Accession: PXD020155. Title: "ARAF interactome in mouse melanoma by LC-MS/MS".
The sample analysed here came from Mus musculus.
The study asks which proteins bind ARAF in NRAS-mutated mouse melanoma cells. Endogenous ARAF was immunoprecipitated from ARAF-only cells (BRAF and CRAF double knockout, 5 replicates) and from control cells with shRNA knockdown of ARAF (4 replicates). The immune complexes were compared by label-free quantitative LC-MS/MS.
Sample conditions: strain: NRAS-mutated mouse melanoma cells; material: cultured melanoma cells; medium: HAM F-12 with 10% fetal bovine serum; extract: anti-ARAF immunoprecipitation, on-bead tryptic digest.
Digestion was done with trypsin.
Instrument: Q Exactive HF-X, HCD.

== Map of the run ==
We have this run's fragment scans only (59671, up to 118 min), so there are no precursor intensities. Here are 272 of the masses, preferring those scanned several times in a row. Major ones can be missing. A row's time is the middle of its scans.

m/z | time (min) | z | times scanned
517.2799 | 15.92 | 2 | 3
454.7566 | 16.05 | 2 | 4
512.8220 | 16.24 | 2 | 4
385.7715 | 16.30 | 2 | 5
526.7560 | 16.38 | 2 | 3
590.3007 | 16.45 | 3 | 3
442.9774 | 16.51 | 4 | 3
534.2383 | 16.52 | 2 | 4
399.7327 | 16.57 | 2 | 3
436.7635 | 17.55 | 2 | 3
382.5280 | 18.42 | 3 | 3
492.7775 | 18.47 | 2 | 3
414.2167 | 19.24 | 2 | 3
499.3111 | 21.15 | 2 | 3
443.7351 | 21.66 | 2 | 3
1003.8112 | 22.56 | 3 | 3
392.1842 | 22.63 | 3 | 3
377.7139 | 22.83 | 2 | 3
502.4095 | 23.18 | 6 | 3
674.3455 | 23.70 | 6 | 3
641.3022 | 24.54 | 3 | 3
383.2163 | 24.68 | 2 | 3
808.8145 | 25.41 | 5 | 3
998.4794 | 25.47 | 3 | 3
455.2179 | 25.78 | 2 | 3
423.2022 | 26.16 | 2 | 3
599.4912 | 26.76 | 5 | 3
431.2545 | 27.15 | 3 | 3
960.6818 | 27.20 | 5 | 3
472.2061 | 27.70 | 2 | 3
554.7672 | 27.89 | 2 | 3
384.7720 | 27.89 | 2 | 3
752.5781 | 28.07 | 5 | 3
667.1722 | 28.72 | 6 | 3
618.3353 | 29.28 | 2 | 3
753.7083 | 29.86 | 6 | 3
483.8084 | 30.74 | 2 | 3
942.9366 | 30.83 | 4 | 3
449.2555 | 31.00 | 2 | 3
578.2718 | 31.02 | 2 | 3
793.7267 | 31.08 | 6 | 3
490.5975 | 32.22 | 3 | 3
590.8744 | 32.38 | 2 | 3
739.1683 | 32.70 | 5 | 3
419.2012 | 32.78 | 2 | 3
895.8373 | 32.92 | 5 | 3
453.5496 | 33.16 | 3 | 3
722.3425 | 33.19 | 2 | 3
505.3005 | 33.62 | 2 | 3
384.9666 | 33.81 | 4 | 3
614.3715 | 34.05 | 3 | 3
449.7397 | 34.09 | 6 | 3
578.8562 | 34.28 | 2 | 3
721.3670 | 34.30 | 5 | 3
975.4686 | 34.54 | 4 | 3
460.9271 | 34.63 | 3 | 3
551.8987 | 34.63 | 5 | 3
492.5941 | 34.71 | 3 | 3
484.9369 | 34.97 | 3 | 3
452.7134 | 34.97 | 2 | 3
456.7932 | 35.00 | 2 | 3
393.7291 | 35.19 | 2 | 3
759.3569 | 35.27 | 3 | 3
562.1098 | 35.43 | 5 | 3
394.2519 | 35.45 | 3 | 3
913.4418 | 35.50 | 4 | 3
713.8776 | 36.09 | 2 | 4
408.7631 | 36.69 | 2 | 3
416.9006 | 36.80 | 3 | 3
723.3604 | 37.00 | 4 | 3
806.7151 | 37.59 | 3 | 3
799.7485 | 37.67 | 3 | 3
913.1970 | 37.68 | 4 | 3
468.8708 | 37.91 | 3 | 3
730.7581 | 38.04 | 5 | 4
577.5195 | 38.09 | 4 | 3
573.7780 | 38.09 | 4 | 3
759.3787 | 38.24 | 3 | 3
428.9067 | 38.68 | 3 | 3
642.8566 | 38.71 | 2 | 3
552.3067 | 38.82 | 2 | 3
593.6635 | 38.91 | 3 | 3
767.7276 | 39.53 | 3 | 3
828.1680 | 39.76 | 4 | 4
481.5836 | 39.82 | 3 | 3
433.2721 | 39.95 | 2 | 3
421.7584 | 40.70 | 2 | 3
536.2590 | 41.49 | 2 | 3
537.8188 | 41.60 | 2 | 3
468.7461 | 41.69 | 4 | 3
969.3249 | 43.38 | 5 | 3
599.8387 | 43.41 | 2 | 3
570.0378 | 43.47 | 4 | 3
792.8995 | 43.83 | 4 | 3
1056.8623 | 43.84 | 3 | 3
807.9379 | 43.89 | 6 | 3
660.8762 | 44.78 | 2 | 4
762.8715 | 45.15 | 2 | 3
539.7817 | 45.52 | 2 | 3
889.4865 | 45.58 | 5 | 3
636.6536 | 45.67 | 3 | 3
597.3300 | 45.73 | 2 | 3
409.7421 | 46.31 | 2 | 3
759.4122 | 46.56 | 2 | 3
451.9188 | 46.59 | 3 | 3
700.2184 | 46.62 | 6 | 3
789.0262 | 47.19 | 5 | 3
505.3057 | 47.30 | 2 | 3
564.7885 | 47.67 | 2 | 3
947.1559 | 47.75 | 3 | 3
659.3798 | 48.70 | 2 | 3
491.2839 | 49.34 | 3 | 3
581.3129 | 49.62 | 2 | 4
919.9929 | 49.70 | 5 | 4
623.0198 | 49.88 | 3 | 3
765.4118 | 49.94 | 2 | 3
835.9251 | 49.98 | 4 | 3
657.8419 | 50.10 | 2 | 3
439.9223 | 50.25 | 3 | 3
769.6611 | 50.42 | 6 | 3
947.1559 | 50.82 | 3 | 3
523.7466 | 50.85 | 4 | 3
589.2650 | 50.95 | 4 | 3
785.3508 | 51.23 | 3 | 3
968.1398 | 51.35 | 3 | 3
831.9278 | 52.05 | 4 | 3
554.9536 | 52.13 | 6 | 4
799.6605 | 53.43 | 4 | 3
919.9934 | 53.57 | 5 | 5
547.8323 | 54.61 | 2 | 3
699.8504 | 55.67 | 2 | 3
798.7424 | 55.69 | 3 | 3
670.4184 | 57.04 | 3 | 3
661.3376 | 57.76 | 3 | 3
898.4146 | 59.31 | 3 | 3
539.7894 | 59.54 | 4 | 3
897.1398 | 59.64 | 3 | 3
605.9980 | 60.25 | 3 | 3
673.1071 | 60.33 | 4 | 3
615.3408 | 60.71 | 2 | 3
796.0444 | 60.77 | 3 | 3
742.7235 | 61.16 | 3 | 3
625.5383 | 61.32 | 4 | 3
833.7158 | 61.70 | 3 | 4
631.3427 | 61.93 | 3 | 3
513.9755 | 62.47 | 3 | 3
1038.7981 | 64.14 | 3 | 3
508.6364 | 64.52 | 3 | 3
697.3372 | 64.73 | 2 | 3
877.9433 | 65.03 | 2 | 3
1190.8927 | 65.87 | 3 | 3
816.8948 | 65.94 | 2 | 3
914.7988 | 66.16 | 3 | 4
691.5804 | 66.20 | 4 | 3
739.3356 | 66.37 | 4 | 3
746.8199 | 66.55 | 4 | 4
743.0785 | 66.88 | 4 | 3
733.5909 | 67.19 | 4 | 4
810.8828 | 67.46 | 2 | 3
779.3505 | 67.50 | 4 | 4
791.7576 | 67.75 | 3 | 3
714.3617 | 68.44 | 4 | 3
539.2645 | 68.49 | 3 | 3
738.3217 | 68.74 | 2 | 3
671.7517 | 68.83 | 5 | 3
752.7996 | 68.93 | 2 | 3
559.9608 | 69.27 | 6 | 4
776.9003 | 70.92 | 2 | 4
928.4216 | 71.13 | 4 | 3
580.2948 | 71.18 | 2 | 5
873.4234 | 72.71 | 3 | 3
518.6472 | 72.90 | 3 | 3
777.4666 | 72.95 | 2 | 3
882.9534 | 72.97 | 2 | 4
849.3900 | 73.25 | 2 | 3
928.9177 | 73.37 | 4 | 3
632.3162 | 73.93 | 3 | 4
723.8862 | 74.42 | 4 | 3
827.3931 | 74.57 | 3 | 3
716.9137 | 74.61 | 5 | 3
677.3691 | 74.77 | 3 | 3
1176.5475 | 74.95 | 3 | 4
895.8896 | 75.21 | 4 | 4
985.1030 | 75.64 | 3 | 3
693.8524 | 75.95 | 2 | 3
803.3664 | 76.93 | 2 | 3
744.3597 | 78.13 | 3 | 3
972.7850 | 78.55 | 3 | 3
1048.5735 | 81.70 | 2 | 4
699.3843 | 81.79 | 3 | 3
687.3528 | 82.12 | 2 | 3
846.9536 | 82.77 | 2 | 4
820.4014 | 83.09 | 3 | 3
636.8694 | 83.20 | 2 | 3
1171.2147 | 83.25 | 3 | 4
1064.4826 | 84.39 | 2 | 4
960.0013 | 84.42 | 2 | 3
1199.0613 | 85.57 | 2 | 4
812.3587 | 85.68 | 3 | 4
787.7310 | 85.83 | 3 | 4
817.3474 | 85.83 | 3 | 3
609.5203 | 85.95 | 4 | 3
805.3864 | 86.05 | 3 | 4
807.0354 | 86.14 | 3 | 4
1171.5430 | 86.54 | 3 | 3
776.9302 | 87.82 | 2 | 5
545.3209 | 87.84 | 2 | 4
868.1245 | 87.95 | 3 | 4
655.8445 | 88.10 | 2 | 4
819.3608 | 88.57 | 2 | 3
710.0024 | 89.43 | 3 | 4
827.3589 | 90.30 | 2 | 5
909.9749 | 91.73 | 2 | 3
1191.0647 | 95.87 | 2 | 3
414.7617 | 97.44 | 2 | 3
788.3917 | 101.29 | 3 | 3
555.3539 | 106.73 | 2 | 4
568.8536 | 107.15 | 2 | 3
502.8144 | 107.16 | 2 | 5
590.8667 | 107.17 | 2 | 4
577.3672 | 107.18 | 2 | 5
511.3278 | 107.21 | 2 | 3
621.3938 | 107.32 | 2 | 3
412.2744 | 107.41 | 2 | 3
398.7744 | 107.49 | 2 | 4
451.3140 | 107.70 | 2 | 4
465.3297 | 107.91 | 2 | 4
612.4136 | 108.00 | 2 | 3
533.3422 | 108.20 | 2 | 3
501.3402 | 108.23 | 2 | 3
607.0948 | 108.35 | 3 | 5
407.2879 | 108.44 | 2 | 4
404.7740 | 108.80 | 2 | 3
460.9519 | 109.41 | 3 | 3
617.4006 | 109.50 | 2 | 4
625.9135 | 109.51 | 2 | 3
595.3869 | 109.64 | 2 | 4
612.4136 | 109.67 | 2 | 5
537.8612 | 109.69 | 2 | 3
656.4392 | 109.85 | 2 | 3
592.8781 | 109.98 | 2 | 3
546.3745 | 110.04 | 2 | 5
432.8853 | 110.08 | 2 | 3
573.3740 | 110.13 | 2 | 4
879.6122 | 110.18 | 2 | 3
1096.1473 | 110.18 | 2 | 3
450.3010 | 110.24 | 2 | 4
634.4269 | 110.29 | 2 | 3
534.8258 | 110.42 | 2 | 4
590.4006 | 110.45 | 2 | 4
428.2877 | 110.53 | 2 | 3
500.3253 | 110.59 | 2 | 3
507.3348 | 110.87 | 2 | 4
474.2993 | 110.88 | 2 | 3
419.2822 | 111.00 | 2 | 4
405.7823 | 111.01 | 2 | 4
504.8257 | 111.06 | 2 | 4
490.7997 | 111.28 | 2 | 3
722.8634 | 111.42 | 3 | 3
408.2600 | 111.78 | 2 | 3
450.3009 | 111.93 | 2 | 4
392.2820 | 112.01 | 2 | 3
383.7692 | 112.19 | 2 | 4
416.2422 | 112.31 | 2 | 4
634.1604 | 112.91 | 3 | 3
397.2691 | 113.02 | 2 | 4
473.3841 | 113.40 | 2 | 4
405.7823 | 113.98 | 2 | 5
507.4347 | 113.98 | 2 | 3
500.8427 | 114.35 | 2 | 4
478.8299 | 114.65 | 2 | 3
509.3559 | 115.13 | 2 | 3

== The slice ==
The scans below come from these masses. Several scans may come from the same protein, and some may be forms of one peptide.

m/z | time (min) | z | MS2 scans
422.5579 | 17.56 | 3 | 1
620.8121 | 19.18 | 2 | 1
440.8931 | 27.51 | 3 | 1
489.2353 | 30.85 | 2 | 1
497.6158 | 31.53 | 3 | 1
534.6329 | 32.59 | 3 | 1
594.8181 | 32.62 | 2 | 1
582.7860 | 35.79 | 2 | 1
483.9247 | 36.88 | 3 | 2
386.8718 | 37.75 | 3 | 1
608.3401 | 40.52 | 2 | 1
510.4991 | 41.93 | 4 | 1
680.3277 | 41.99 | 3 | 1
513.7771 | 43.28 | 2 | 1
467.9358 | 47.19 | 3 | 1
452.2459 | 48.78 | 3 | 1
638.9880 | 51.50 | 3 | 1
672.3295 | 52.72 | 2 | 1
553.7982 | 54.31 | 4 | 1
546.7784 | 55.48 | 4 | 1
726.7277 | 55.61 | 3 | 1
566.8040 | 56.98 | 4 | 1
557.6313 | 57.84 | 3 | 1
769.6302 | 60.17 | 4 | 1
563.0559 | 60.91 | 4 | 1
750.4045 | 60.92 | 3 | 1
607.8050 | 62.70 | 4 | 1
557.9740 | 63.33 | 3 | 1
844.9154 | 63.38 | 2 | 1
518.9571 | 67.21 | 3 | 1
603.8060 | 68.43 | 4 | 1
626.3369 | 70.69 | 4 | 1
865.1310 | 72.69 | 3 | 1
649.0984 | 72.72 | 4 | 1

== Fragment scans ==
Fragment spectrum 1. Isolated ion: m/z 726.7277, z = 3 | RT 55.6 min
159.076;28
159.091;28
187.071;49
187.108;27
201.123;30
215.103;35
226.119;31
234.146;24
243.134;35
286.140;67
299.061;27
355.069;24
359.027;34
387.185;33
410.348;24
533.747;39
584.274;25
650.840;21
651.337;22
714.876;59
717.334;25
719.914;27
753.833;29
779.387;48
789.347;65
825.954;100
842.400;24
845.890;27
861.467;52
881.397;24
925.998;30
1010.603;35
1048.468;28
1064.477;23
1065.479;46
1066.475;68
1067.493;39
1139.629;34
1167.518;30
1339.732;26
Proposed peptides:
* VDIEAPDVSIEGPEGKLKGPK [0.90]
Source protein: AHNAK nucleoprotein (Ahnak, E9Q616)
Annotated peaks:
y10 1010.603
y11 1139.629
y13 1339.732
y14 2+ 719.914
y16 2+ 825.954
y17 2+ 861.467
y18 2+ 925.998
b2 215.103
a2 187.108
internal SIEG 387.185

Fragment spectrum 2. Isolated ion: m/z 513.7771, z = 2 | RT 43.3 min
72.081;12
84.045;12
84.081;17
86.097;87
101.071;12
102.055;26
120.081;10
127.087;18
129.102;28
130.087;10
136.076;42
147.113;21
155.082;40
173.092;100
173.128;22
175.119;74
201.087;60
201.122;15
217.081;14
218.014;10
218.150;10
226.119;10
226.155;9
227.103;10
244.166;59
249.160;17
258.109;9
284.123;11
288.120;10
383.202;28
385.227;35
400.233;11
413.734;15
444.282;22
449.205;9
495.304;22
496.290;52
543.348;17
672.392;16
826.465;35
Proposed peptides:
* AEGPEVSLPK [0.99]
Source protein: AHNAK nucleoprotein (Ahnak, E9Q616)
Annotated peaks:
y1 147.113
y2 244.166
y4 444.282
y5 543.348
y6 672.392
y7 2+ 385.227
y8 826.465
y8 2+ 413.734
b2 201.087
b3 258.109
y1-H2O 129.102
y1-NH3 130.087
y2-H2O 226.155
a2 173.092
internal GP-CO 127.087
internal GP 155.082
internal SL-CO 173.128
internal SL 201.122
internal PE 227.103
internal EGP 284.123
immonium V 72.081
immonium E-H2O 84.045
immonium K-NH3 84.081
immonium L/I 86.097
immonium E 102.055

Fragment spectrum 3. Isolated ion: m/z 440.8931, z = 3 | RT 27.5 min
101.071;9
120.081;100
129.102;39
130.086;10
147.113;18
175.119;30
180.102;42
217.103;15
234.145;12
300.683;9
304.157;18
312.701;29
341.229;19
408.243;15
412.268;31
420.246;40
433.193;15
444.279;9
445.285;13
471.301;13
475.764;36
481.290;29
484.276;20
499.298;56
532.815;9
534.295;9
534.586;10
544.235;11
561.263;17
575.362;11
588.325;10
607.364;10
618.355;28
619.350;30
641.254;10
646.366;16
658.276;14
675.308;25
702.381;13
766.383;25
Proposed peptides:
* RALASFNQEER [0.99]
Source protein: NF-kappa-B-activating protein (Nkap, Q9D0F4) (or a close relative)
Annotated peaks:
y1 175.119
y2 304.157
y3 2+ 217.103
y4 561.263
y5 675.308
b3 341.229
b4 412.268
b5 499.298
b6 646.366
y4-NH3 544.235
y5-NH3 658.276
b5-H2O 481.290
a5 471.301
immonium Q 101.071
immonium F 120.081

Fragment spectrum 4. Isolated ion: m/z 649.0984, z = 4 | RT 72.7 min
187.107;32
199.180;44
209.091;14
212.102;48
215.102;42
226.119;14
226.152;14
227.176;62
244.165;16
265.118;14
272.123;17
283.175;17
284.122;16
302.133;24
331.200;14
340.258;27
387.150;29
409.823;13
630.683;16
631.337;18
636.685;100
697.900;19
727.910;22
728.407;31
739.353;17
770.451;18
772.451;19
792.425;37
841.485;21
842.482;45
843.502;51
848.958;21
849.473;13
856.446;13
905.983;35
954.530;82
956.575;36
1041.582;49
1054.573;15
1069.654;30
Proposed peptides:
* GDVDVSIPNIEGDLKGPSLDIKSPK [0.90]
Source protein: AHNAK nucleoprotein (Ahnak, E9Q616)
Annotated peaks:
y2 244.165
y3 331.200
y10 1041.582
y14 2+ 727.910
y15 2+ 792.425
y17 2+ 905.983
y18 2+ 954.530
y18 3+ 636.685
y20 2+ 1054.573
b3 272.123
b4 387.150
y2-H2O 226.152
internal KGP 283.175
internal DVS-H2O 284.122
internal DVS 302.133
y14 2+ isotope 728.407

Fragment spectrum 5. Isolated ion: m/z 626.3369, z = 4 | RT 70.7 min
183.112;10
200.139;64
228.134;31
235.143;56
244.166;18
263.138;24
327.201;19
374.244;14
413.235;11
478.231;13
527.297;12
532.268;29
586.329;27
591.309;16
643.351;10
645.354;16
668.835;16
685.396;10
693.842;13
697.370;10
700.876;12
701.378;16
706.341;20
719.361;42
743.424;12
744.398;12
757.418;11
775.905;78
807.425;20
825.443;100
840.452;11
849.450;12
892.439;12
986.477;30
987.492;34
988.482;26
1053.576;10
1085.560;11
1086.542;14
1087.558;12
Proposed peptides:
* LEGPHLSLKGPGVDLPSVDLSM(+15.99)PK [0.90]
Source protein: AHNAK nucleoprotein (Ahnak, E9Q616)
Annotated peaks:
y2 244.166
y4 478.231
y5 591.309
y6 706.341
y8 892.439
b14 2+ 700.876
b15 2+ 757.418
y3-CH4SO 327.201
b17-H2O 2+ 840.452
b14 2+ isotope 701.378

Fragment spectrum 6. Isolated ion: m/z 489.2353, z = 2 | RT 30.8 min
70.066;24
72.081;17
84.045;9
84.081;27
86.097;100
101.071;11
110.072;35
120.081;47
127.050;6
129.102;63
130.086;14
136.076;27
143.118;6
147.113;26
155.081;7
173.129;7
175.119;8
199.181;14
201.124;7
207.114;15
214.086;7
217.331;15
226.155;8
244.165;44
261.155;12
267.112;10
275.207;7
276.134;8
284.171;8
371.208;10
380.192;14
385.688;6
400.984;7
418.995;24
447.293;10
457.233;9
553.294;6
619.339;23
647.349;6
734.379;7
Proposed peptides:
* GDM(+15.99)DVTVPK [0.90]
Source protein: AHNAK nucleoprotein (Ahnak, E9Q616)
Annotated peaks:
y1 147.113
y2 244.165
y1-H2O 129.102
y1-NH3 130.086
y2-H2O 226.155
precursor-CH4SO 2+ 457.233
immonium P 70.066
immonium V 72.081
immonium K-NH3 84.081
Apparently also in the isolation window: IEHPGLSIGDTAKK, charge 3, m/z 489.27; its peaks: y2 275.207, b3 380.192, y4 447.293, y6 619.339, b6 647.349, b7 734.379

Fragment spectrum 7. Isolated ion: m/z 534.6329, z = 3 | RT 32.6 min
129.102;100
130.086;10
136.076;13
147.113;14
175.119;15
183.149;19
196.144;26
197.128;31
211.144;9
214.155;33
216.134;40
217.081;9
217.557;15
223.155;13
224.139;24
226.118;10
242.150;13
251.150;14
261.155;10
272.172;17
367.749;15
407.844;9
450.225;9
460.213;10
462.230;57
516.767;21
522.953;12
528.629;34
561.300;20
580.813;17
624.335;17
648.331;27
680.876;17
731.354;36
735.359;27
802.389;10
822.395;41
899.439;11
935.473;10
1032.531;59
Proposed peptides:
* QLISKPLSSSVSNNK [0.99]
Source protein: YTH domain-containing protein 1 (Ythdc1, E9Q5K9)
Annotated peaks:
y1 147.113
y2 261.155
y4 462.230
y5 561.300
y6 648.331
y7 735.359
y8 822.395
y9 935.473
y10 1032.531
y10 2+ 516.767
y11 2+ 580.813
y12 2+ 624.335
y13 2+ 680.876
b2 242.150
y1-H2O 129.102
y1-NH3 130.086
b2-H2O 224.139
a2 214.155
precursor-H2O 3+ 528.629
internal PL-CO 183.149
internal PL 211.144
internal SK 216.134

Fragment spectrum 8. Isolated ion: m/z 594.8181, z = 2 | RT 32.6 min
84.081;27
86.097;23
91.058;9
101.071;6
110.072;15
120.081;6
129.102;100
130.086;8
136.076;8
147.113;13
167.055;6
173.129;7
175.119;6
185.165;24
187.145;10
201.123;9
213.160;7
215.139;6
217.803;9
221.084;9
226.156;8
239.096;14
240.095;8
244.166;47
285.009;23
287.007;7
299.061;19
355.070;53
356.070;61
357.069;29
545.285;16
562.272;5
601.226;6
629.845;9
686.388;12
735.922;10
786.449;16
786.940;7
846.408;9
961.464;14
Proposed peptides:
* VKGDMDVTVPK [0.85]
* VKGDVDMSLPK [0.15]
Source protein: AHNAK nucleoprotein (Ahnak, E9Q616)
Annotated peaks for the leading candidate:
y1 147.113
y2 244.166
y9 961.464
y10 2+ 545.285
b8 846.408
y1-H2O 129.102
y1-NH3 130.086
y2-H2O 226.156
immonium K-NH3 84.081

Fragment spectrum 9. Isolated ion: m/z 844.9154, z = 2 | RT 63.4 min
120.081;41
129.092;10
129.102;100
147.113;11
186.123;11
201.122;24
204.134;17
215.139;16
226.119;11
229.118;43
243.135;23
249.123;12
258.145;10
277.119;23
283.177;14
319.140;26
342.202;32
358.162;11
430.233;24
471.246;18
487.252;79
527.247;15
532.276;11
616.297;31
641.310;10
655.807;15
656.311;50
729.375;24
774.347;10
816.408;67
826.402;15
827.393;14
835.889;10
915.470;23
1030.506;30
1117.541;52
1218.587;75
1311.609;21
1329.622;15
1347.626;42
Proposed peptides:
* LDIETSDVSLEGPEGK [0.99]
Source protein: AHNAK nucleoprotein (Ahnak, E9Q616)
Annotated peaks:
y1 147.113
y2 204.134
y4 430.233
y5 487.252
y6 616.297
y7 729.375
y8 816.408
y9 915.470
y10 1030.506
y11 1117.541
y12 1218.587
y13 1347.626
b2 229.118
b3 342.202
b4 471.246
b7 774.347
y1-H2O 129.102
y2-H2O 186.123
y13-H2O 1329.622
b6-H2O 641.310
a2 201.122
internal IE-CO 215.139
internal IE 243.135
internal DIE 358.162

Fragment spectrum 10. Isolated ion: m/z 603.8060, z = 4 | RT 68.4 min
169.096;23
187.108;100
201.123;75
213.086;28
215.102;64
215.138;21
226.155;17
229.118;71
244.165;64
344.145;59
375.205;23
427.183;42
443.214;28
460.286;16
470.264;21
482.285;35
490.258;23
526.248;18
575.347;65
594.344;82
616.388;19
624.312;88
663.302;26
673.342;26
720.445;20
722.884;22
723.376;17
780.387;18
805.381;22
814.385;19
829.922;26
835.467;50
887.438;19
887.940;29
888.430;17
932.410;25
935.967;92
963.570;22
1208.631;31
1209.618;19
Proposed peptides:
* VDIDVPDVDVHGPDWHLKMPK [0.99]
Source protein: AHNAK nucleoprotein (Ahnak, E9Q616)
Annotated peaks:
y2 244.165
y3 375.205
y5 616.388
y7 2+ 470.264
y10 1208.631
y11 2+ 673.342
y12 2+ 722.884
y13 2+ 780.387
y14 2+ 829.922
y15 2+ 887.438
y16 2+ 935.967
y16 3+ 624.312
b2 215.102
b4 443.214
y2-H2O 226.155
a2 187.108
internal DI-CO 201.123
internal PD 213.086
internal DI 229.118
internal DID 344.145
internal DVPD 427.183
internal PDVDV 526.248
y15 2+ isotope 887.940

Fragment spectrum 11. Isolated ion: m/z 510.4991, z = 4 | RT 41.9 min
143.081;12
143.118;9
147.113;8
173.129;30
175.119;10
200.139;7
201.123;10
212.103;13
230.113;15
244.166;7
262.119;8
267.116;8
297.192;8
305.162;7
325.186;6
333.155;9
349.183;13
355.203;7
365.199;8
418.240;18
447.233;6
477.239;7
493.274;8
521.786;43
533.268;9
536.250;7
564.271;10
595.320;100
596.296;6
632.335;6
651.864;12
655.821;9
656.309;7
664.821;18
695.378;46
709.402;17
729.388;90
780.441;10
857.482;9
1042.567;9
Proposed peptides:
* FGDRNGLSHSLSGFSQSSR [0.90]
Source protein: NF-kappa-B-activating protein (Nkap, Q9D0F4)
Annotated peaks:
y1 175.119
y3 349.183
y4 477.239
y5 564.271
b10 2+ 536.250
b13 2+ 664.821
b13-H2O 2+ 655.821
b13-NH3 2+ 656.309
Apparently also in the isolation window: AASIFGGAKPVDTAAR, charge 3, m/z 511.28; its peaks: b2 143.081, b3 230.113, y4 418.240, y5 533.268, y6 632.335, y7 729.388, y8 857.482, y11 1042.567

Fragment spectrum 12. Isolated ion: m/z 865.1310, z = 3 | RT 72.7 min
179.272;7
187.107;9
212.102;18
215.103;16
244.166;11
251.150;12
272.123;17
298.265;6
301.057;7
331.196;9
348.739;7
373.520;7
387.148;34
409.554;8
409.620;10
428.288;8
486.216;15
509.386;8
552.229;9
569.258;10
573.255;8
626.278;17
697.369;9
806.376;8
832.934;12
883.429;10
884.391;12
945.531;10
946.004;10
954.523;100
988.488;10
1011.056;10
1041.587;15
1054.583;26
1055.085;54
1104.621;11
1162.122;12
The same neutral mass as scan 4, in a different charge state and at about the same time. The peaks in common include that scan's b3, b4, y2, y3, y10, y18 2+ and y20 2+.
Proposed peptides:
* GDVDVSIPNIEGDLKGPSLDIKSPK [0.90]
Source protein: AHNAK nucleoprotein (Ahnak, E9Q616)
Annotated peaks:
y2 244.166
y3 331.196
y10 1041.587
y18 2+ 954.523
y19 2+ 1011.056
y20 2+ 1054.583
b3 272.123
b4 387.148
b5 486.216
b6 573.255
y18-H2O 2+ 945.531
y18-NH3 2+ 946.004
internal VS 187.107
internal PN 212.102
internal DV 215.103
internal PNIEGD 626.278
y20 2+ isotope 1055.085

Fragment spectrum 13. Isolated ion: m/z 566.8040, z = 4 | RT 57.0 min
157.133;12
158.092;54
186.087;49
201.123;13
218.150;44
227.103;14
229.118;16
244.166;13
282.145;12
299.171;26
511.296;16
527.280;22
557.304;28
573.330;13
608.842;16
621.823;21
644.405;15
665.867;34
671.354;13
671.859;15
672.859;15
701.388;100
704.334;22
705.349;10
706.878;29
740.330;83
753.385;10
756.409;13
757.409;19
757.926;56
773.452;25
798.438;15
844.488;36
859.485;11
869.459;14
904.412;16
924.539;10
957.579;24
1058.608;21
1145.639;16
Proposed peptides:
* LDANIPEVAVEGPEGKWKSPK [0.90]
Source protein: AHNAK nucleoprotein (Ahnak, E9Q616)
Annotated peaks:
y2 244.166
y6 773.452
y10 2+ 557.304
y11 2+ 621.823
y12 2+ 671.354
y13 2+ 706.878
y14 2+ 756.409
y16 2+ 869.459
b2 229.118
b5 527.280
b7 753.385
b3-H2O 282.145
a2 201.123
internal ANI 299.171
y12 2+ isotope 671.859

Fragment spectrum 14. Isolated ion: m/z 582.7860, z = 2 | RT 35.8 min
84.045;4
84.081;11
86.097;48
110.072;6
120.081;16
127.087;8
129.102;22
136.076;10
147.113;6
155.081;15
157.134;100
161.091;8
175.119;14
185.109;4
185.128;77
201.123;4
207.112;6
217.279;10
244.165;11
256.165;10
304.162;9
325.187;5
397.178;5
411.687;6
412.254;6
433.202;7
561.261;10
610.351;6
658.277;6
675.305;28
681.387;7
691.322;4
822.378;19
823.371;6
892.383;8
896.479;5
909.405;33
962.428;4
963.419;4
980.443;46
Compared with scan 3, the neutral mass is about 156.10 Da lighter. Recurring here: that scan's y1, y2, y4 and y5. Shifted by that mass: scan 3's b3 to 185.128 (b2 here), b4 to 256.165 (b3 here).
Proposed peptides:
* ALASFNQEER [0.99]
Source protein: NF-kappa-B-activating protein (Nkap, Q9D0F4) (or a close relative)
Annotated peaks:
y1 175.119
y2 304.162
y3 433.202
y4 561.261
y5 675.305
y6 822.378
y6 2+ 411.687
y7 909.405
y8 980.443
b2 185.128
b3 256.165
y5-NH3 658.277
y7-NH3 892.383
y8-H2O 962.428
y8-NH3 963.419
b4-H2O 325.187
a2 157.134
immonium E-H2O 84.045
immonium L/I 86.097
immonium F 120.081

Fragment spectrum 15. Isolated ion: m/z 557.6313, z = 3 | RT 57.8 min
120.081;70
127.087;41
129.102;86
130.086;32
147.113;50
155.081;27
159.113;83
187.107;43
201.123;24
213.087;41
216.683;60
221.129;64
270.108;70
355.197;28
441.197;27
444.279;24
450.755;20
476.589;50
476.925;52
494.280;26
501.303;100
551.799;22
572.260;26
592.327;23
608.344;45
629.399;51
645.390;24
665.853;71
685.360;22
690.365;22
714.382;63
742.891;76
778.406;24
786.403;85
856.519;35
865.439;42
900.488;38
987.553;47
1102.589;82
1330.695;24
Proposed peptides:
* VSGPDLDMNLKGPSLK [0.99]
Source protein: AHNAK nucleoprotein (Ahnak, E9Q616)
Annotated peaks:
y1 147.113
y4 444.279
y5 501.303
y6 629.399
y8 856.519
y9 987.553
y9 2+ 494.280
y10 1102.589
y10 2+ 551.799
y11 2+ 608.344
y12 1330.695
y12 2+ 665.853
y13 2+ 714.382
y13 3+ 476.589
y14 2+ 742.891
y15 2+ 786.403
b2 187.107
y1-H2O 129.102
y1-NH3 130.086
a2 159.113
internal GP-CO 127.087
internal GP 155.081
internal SL 201.123
internal PD 213.087
internal GPD 270.108
internal GPSL 355.197
internal PDLD 441.197
y13 3+ isotope 476.925

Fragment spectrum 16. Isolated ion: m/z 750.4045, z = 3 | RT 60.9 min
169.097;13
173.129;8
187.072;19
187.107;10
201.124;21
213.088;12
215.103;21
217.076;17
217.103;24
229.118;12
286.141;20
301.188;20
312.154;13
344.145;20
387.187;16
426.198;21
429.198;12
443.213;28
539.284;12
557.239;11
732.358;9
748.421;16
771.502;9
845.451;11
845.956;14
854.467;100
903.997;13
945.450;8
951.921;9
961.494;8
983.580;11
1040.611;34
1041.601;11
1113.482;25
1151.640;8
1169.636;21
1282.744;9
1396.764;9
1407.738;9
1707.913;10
Proposed peptides:
* VDIDVPDVNIEGPDTKLKGPK [0.99]
Source protein: AHNAK nucleoprotein (Ahnak, E9Q616)
Annotated peaks:
y3 301.188
y7 771.502
y9 983.580
y10 1040.611
y11 1169.636
y12 1282.744
y13 1396.764
y14 2+ 748.421
y16 1707.913
y16 2+ 854.467
y17 2+ 903.997
y18 2+ 961.494
b2 215.103
b4 443.213
y11-H2O 1151.640
y16-H2O 2+ 845.451
y16-NH3 2+ 845.956
a2 187.107
internal EG 187.072
internal DI-CO 201.124
internal PD 213.088
internal DI 229.118
internal DVP 312.154
internal DID 344.145
internal PDVN 426.198

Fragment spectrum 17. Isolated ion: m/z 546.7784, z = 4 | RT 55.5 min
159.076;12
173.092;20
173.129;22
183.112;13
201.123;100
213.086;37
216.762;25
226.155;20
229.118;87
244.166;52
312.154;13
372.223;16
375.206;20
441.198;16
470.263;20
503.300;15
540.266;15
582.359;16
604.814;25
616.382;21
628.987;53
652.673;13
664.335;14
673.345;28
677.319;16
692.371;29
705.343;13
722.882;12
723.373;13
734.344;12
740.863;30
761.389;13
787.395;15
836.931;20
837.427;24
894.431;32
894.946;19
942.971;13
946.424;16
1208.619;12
Proposed peptides:
* VEAPDVEVHGPDWHLKMPK [0.99]
Source protein: AHNAK nucleoprotein (Ahnak, E9Q616)
Annotated peaks:
y2 244.166
y3 375.206
y4 503.300
y5 616.382
y7 2+ 470.263
y10 1208.619
y10 2+ 604.814
y11 2+ 673.345
y12 2+ 722.882
y13 2+ 787.395
y14 2+ 836.931
y15 2+ 894.431
y16 2+ 942.971
y16 3+ 628.987
y17 3+ 652.673
b2 229.118
y2-H2O 226.155
y11-H2O 2+ 664.335
a2 201.123
internal PD 213.086
internal PDV 312.154
internal PDVE 441.198
internal PDVEV 540.266
y14 2+ isotope 837.427

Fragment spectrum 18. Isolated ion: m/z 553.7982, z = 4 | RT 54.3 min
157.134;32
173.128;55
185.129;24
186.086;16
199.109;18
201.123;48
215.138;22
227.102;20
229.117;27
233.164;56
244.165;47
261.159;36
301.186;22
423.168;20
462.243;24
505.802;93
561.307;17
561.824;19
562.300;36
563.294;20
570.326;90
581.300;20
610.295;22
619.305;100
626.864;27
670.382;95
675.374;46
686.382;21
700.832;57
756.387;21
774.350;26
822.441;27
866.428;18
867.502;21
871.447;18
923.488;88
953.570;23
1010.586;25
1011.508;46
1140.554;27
Against scan 9, this peptide measures about 523.35 Da heavier. Recurring here: that scan's b2 and b7. Moved by the same mass: that scan's y4 to 953.570 (y9 here), y5 to 1010.586 (y10 here).
Proposed peptides:
* LDIETSDVSLEGPEGKLKGPK [0.90]
Source protein: AHNAK nucleoprotein (Ahnak, E9Q616)
Annotated peaks:
y2 244.165
y3 301.186
y9 953.570
y10 1010.586
y10 2+ 505.802
y11 2+ 570.326
y12 2+ 626.864
y13 2+ 670.382
b2 229.117
b7 774.350
a2 201.123

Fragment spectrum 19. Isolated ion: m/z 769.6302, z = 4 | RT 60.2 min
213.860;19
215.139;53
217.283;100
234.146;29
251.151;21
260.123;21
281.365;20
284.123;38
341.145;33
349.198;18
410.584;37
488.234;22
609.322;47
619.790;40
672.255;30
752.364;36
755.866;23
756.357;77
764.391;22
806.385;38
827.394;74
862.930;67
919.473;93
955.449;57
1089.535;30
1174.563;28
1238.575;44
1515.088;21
Proposed peptides:
* TLASQDDKPLNYGHALLPGEGAAM(+15.99)AEYVK [0.90]
Source protein: NF-kappa-B-activating protein (Nkap, Q9D0F4)
Annotated peaks:
y5 609.322
y6 756.357
y7 827.394
y9 955.449
y12 1238.575
y12 2+ 619.790
b2 215.139
b15 2+ 806.385
b16 2+ 862.930
b17 2+ 919.473
b21 2+ 1089.535
y12-CH4SO 1174.563
internal PGE 284.123
internal PGEG 341.145

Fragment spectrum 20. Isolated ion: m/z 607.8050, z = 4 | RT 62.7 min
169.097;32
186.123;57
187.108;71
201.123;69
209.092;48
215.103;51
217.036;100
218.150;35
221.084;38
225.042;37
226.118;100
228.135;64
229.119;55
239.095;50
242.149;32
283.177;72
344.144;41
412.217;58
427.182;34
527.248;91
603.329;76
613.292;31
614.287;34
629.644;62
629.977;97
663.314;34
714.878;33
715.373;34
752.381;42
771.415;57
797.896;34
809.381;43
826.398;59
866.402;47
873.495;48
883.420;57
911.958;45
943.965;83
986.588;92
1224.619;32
Relative to scan 10, the neutral mass is about 16.00 Da heavier. The peaks in common include scan 10's b2. Shifted by that mass, divided by the ion's charge: that scan's y10 to 1224.619, y16 2+ to 943.965, y16 3+ to 629.644.
Proposed peptides:
* VDIDVPDVDVHGPDWHLKM(+15.99)PK [0.60]
Source protein: AHNAK nucleoprotein (Ahnak, E9Q616), if the peptide is right
Annotated peaks:
y10 1224.619
y16 2+ 943.965
y16 3+ 629.644
b2 215.103
a2 187.108
y16 3+ isotope 629.977

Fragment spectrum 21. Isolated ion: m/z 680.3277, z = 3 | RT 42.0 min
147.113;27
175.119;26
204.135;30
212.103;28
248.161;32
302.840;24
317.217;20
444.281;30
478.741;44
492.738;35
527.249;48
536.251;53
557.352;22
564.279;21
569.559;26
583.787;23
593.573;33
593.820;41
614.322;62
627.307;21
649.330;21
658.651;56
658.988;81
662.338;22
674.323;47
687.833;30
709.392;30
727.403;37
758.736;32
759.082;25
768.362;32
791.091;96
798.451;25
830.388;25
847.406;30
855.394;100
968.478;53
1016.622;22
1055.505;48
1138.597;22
Proposed peptides:
* FGDRNGLSHSLSGFSQSSR [0.90]
Source protein: NF-kappa-B-activating protein (Nkap, Q9D0F4)
Annotated peaks:
y1 175.119
y7 768.362
y8 855.394
y9 968.478
y10 1055.505
b8 847.406
b9 2+ 492.738
b10 2+ 536.251
b10-H2O 2+ 527.249
b11-H2O 2+ 583.787
b12-H2O 2+ 627.307
precursor-H2O 3+ 674.323

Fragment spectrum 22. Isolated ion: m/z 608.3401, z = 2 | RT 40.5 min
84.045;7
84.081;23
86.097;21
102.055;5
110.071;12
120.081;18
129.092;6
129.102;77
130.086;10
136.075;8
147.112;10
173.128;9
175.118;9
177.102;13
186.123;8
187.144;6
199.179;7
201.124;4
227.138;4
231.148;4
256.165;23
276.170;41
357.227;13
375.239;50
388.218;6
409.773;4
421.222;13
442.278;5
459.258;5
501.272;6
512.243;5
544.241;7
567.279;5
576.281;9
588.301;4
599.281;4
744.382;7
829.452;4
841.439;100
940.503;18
Proposed peptides:
* FKVPGVEASGPK [0.99]
Source protein: AHNAK nucleoprotein (Ahnak, E9Q616)
Annotated peaks:
y1 147.112
y4 388.218
y5 459.258
y6 588.301
y8 744.382
y9 841.439
y9 2+ 421.222
y10 940.503
b2 276.170
b3 375.239
y1-H2O 129.102
y1-NH3 130.086
y2-NH3 227.138
b3-H2O 357.227
immonium E-H2O 84.045
immonium K-NH3 84.081
immonium E 102.055
immonium F 120.081

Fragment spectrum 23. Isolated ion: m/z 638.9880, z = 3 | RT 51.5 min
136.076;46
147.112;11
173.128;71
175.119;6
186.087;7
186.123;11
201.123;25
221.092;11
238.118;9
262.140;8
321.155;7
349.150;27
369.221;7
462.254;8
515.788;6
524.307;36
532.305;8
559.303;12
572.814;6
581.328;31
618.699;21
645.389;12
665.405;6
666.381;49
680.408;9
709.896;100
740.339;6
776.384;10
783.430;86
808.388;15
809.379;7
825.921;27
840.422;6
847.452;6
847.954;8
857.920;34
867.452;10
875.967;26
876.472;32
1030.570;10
Proposed peptides:
* TVVTVREGM(+15.99)SVYDSLDK [0.90]
Source protein: Serine/threonine-protein kinase A-Raf (Araf, P04627)
Annotated peaks:
y1 147.112
y2 262.140
y4 462.254
y6 740.339
y14 2+ 808.388
y15 2+ 857.920
b2 201.123
y14-CH4SO 2+ 776.384
y15-CH4SO 2+ 825.921
a2 173.128
immonium Y 136.076

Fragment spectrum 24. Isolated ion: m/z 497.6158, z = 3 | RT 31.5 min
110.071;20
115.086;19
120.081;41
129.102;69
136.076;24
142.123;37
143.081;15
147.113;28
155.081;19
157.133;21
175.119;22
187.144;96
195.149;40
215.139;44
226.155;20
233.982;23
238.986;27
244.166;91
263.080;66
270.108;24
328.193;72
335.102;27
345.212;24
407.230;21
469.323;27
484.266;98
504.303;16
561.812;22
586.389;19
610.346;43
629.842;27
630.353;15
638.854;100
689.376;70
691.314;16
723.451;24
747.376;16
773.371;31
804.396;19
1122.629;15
Proposed peptides:
* ITGPDANVHLKTPK [0.99]
Source protein: AHNAK nucleoprotein (Ahnak, E9Q616)
Annotated peaks:
y1 147.113
y2 244.166
y3 345.212
y5 586.389
y6 723.451
y9 2+ 504.303
y10 1122.629
y10 2+ 561.812
y11 2+ 610.346
y11 3+ 407.230
y12 2+ 638.854
y13 2+ 689.376
b2 215.139
y1-H2O 129.102
y2-H2O 226.155
y12-H2O 2+ 629.842
a2 187.144
internal GP 155.081
internal GPD 270.108
immonium H 110.071

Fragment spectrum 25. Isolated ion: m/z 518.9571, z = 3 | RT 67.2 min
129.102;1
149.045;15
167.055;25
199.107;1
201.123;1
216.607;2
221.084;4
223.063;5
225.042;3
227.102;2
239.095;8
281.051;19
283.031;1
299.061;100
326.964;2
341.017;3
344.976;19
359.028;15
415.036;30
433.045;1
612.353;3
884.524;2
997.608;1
Proposed peptides:
* ISMPEIDLNLKGPK [0.90]
Source protein: AHNAK nucleoprotein (Ahnak, E9Q616)
Annotated peaks:
y8 884.524
y9 997.608
y11 2+ 612.353
b2 201.123
y1-H2O 129.102

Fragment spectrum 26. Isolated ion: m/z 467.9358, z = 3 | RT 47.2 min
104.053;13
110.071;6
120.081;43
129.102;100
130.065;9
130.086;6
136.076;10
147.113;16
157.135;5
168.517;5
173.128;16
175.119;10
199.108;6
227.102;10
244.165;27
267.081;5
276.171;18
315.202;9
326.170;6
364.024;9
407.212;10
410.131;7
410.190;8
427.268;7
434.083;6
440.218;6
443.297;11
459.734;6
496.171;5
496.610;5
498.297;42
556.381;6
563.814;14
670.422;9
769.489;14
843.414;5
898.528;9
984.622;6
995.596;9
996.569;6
Proposed peptides:
* FKMPEVNIKAPK [0.99]
Source protein: AHNAK nucleoprotein (Ahnak, E9Q616)
Annotated peaks:
y1 147.113
y2 244.165
y3 315.202
y4 443.297
y5 556.381
y6 670.422
y7 769.489
y8 898.528
y9 995.596
y9 2+ 498.297
y10 2+ 563.814
b2 276.171
b3 407.212
y1-H2O 129.102
y1-NH3 130.086
internal PE-CO 199.108
internal PE 227.102
internal PEV 326.170
internal NIKA 427.268
immonium M 104.053
immonium F 120.081

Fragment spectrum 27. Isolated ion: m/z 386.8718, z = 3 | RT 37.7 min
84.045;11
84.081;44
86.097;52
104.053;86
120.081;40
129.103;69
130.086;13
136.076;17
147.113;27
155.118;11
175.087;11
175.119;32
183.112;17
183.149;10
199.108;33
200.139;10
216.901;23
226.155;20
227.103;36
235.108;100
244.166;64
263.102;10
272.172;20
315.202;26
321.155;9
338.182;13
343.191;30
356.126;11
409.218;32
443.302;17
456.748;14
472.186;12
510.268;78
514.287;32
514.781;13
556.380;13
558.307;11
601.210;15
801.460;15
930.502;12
Proposed peptides:
* MPEMNIKAPK [0.99]
Source protein: AHNAK nucleoprotein (Ahnak, E9Q616)
Annotated peaks:
y1 147.113
y2 244.166
y3 315.202
y4 443.302
y5 556.380
y7 801.460
y8 930.502
y9 2+ 514.287
y9 3+ 343.191
y1-H2O 129.103
y1-NH3 130.086
y2-H2O 226.155
y8-H2O 2+ 456.748
internal PEMN 472.186
immonium E-H2O 84.045
immonium K-NH3 84.081
immonium L/I 86.097
immonium M 104.053

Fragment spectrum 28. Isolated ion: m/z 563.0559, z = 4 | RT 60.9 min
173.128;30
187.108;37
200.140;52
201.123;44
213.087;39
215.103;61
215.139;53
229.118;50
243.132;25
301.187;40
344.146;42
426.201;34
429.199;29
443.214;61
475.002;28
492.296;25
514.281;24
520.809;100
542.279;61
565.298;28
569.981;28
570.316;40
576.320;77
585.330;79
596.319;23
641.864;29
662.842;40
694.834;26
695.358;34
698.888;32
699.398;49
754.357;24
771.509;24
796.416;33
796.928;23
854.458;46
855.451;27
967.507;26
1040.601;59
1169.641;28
The same neutral mass as scan 16, in a different charge state and at about the same time. Shared peaks include scan 16's b2, b4, y3, y7, y10, y11 and y16 2+.
Proposed peptides:
* VDIDVPDVNIEGPDTKLKGPK [0.99]
Source protein: AHNAK nucleoprotein (Ahnak, E9Q616)
Annotated peaks:
y3 301.187
y7 771.509
y9 2+ 492.296
y10 1040.601
y10 2+ 520.809
y11 1169.641
y11 2+ 585.330
y12 2+ 641.864
y13 2+ 698.888
y16 2+ 854.458
y16 3+ 569.981
b2 215.103
b4 443.214
b5 542.279
b7 754.357
y11-H2O 2+ 576.320
y15-H2O 2+ 796.928
a2 187.108
a5 514.281
internal DI-CO 201.123
internal PD 213.087
internal IE-CO 215.139
internal DI 229.118
internal IE 243.132
internal DID 344.146
y16 3+ isotope 570.316

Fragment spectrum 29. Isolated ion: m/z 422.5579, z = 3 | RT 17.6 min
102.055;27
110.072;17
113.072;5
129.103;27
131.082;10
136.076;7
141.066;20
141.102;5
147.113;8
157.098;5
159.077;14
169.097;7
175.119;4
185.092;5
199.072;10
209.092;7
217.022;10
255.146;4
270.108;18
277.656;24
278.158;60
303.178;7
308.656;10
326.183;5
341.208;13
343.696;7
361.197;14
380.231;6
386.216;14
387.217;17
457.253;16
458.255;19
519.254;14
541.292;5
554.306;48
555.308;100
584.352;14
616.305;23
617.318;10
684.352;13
Proposed peptides:
* SPHSKLPSEQR [0.90]
Source protein: Serine/threonine-protein kinase A-Raf (Araf, P04627)
Annotated peaks:
y1 175.119
y2 303.178
y4 519.254
y5 616.305
y5 2+ 308.656
y9 2+ 541.292
y9 3+ 361.197
b2 185.092
a2 157.098
immonium E 102.055
immonium H 110.072

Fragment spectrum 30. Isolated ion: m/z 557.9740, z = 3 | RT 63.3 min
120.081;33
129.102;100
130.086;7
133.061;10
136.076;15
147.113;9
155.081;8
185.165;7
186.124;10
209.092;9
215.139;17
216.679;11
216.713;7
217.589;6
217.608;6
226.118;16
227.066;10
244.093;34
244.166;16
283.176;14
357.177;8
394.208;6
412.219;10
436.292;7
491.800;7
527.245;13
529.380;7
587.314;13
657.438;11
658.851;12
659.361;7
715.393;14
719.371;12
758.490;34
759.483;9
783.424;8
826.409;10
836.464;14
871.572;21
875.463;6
Proposed peptides:
* ELIGREVGVDVNFPK [0.90]
Source protein: AHNAK nucleoprotein (Ahnak, E9Q616)
Annotated peaks:
y1 147.113
y2 244.166
y6 719.371
y8 875.463
y12 2+ 658.851
y13 2+ 715.393
y1-H2O 129.102
y1-NH3 130.086
y5-NH3 587.314
b8-H2O 836.464
a2 215.139
immonium F 120.081

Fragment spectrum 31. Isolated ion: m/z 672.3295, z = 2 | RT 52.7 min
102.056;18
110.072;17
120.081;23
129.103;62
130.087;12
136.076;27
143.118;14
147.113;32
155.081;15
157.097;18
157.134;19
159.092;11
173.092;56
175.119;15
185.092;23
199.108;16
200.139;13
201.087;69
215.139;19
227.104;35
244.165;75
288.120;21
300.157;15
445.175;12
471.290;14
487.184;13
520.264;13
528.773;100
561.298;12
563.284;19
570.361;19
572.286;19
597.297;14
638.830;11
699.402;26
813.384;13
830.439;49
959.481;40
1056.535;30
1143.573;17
Proposed peptides:
* AESPEMEVNLPK [0.99]
Source protein: AHNAK nucleoprotein (Ahnak, E9Q616)
Annotated peaks:
y1 147.113
y2 244.165
y4 471.290
y5 570.361
y6 699.402
y7 830.439
y8 959.481
y9 1056.535
y9 2+ 528.773
y10 1143.573
y10 2+ 572.286
b2 201.087
b3 288.120
y1-H2O 129.103
y1-NH3 130.087
y9-NH3 2+ 520.264
y10-H2O 2+ 563.284
a2 173.092
internal SP-CO 157.097
internal SP 185.092
internal PE-CO 199.108
internal PE 227.104
internal SPEM 445.175
internal PEME 487.184
immonium E 102.056

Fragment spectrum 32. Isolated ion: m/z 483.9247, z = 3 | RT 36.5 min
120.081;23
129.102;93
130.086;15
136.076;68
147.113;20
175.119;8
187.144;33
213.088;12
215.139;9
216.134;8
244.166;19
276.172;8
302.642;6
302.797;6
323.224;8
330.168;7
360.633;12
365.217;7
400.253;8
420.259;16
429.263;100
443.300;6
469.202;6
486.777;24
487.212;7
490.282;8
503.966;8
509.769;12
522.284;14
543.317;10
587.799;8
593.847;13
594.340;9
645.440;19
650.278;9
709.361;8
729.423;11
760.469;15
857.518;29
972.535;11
Compared with scan 27, the neutral mass is about 291.16 Da heavier. Shared peaks include that scan's y1, y2 and y4.
Proposed peptides:
* FKMPEM(+15.99)NIKAPK [0.90]
Source protein: AHNAK nucleoprotein (Ahnak, E9Q616)
Annotated peaks:
y1 147.113
y2 244.166
y4 443.300
y9 2+ 522.284
y10 2+ 587.799
b2 276.172
y1-H2O 129.102
y1-NH3 130.086
y9-CH4SO 2+ 490.282
immonium F 120.081

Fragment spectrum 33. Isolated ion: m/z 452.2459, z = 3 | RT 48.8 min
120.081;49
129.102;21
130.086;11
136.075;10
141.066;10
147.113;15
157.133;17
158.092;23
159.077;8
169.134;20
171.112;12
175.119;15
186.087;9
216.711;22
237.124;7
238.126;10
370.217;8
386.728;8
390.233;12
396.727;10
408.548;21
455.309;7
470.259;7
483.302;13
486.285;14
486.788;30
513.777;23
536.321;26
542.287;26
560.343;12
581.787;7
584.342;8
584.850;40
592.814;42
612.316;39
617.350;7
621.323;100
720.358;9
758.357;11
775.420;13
Proposed peptides:
* IGTGSFGTVFRGR [0.99]
Source protein: Serine/threonine-protein kinase A-Raf (Araf, P04627)
Annotated peaks:
y1 175.119
y7 2+ 396.727
y8 2+ 470.259
y9 2+ 513.777
y10 2+ 542.287
y11 2+ 592.814
y12 2+ 621.323
b2 171.112
y1-NH3 158.092
y5-NH3 617.350
y7-NH3 775.420
y12-H2O 2+ 612.316
internal GT-H2O 141.066
internal GT 159.077
immonium F 120.081

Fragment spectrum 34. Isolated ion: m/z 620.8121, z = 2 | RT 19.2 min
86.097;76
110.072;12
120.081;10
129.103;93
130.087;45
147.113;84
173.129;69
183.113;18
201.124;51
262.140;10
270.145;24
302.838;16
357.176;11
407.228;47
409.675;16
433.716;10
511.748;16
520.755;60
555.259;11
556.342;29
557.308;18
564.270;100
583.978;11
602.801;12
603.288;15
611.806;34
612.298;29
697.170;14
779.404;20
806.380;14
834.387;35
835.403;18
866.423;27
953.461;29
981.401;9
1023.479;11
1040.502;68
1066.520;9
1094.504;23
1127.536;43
Proposed peptides:
* LSSSSSREPYK [0.99]
Source protein: YTH domain-containing protein 1 (Ythdc1, E9Q5K9)
Annotated peaks:
y1 147.113
y3 407.228
y6 779.404
y7 866.423
y7 2+ 433.716
y8 953.461
y9 1040.502
y9 2+ 520.755
y10 1127.536
y10 2+ 564.270
b2 201.124
b8 834.387
b10 1094.504
y1-H2O 129.103
y1-NH3 130.087
y9-NH3 1023.479
y9-H2O 2+ 511.748
y10-H2O 2+ 555.259
b2-H2O 183.113
b3-H2O 270.145
b4-H2O 357.176
a2 173.129
a10 1066.520
precursor-H2O 2+ 611.806
precursor-NH3 2+ 612.298
immonium L/I 86.097

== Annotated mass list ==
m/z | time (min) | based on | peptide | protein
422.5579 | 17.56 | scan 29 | SPHSKLPSEQR | Araf
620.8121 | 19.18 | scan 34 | LSSSSSREPYK | Ythdc1
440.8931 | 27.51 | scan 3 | RALASFNQEER | Nkap (or a close relative)
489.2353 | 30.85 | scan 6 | GDM(+15.99)DVTVPK | Ahnak
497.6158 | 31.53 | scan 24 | ITGPDANVHLKTPK | Ahnak
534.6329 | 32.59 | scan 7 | QLISKPLSSSVSNNK | Ythdc1
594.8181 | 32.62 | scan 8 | VKGDMDVTVPK | Ahnak
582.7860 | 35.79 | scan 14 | ALASFNQEER | Nkap (or a close relative)
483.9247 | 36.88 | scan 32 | FKMPEM(+15.99)NIKAPK | Ahnak
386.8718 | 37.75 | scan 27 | MPEMNIKAPK | Ahnak
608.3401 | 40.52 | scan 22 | FKVPGVEASGPK | Ahnak
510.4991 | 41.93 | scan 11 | FGDRNGLSHSLSGFSQSSR | Nkap
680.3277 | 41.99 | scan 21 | FGDRNGLSHSLSGFSQSSR | Nkap
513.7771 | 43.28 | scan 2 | AEGPEVSLPK | Ahnak
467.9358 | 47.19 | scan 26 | FKMPEVNIKAPK | Ahnak
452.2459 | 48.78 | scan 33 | IGTGSFGTVFRGR | Araf
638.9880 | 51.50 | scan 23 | TVVTVREGM(+15.99)SVYDSLDK | Araf
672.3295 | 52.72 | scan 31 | AESPEMEVNLPK | Ahnak
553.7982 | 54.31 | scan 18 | LDIETSDVSLEGPEGKLKGPK | Ahnak
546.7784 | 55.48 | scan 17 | VEAPDVEVHGPDWHLKMPK | Ahnak
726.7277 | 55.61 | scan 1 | VDIEAPDVSIEGPEGKLKGPK | Ahnak
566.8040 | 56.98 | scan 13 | LDANIPEVAVEGPEGKWKSPK | Ahnak
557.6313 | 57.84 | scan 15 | VSGPDLDMNLKGPSLK | Ahnak
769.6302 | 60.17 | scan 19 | TLASQDDKPLNYGHALLPGEGAAM(+15.99)AEYVK | Nkap
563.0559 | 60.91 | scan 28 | VDIDVPDVNIEGPDTKLKGPK | Ahnak
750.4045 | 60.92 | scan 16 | VDIDVPDVNIEGPDTKLKGPK | Ahnak
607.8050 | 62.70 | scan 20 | VDIDVPDVDVHGPDWHLKM(+15.99)PK (uncertain) | Ahnak, if the peptide is right
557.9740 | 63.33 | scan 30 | ELIGREVGVDVNFPK | Ahnak
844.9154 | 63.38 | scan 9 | LDIETSDVSLEGPEGK | Ahnak
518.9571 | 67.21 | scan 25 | ISMPEIDLNLKGPK | Ahnak
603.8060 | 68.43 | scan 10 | VDIDVPDVDVHGPDWHLKMPK | Ahnak
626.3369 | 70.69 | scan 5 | LEGPHLSLKGPGVDLPSVDLSM(+15.99)PK | Ahnak
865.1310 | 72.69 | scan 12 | GDVDVSIPNIEGDLKGPSLDIKSPK | Ahnak
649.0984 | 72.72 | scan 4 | GDVDVSIPNIEGDLKGPSLDIKSPK | Ahnak

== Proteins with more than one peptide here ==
- Scans 1, 2, 4, 5, 6, 8, 9, 10, 12, 13, 15, 16, 17, 18, 22, 24, 25, 26, 27, 28, 30, 31 and 32: 21 peptides of AHNAK nucleoprotein (Ahnak, E9Q616). These scans cover residues 891-902, 935-944, 1161-1181, 1208-1218, 1268-1277, 1308-1319, 1413-1433, 1539-1559, 1613-1631, 2337-2357, 2606-2626, 2935-2946, 2963-2987, 4035-4048, 4694-4707, 4923-4934, 5053-5092 and 5445-5459 of its 5656 residues. Scan 20 may belong here too.
- Scans 3, 11, 14, 19 and 21: 4 peptides of NF-kappa-B-activating protein (Nkap, Q9D0F4). These scans cover residues 48-66, 298-326 and 380-390 of its 415 residues. 2 of the peptides could also come from a close relative.
- Scans 7 and 34: 2 peptides of YTH domain-containing protein 1 (Ythdc1, E9Q5K9). These scans cover residues 68-82 and 117-127 of its 736 residues.
- Scans 23, 29 and 33: 3 peptides of Serine/threonine-protein kinase A-Raf (Araf, P04627). These scans cover residues 31-47, 267-277 and 314-326 of its 604 residues.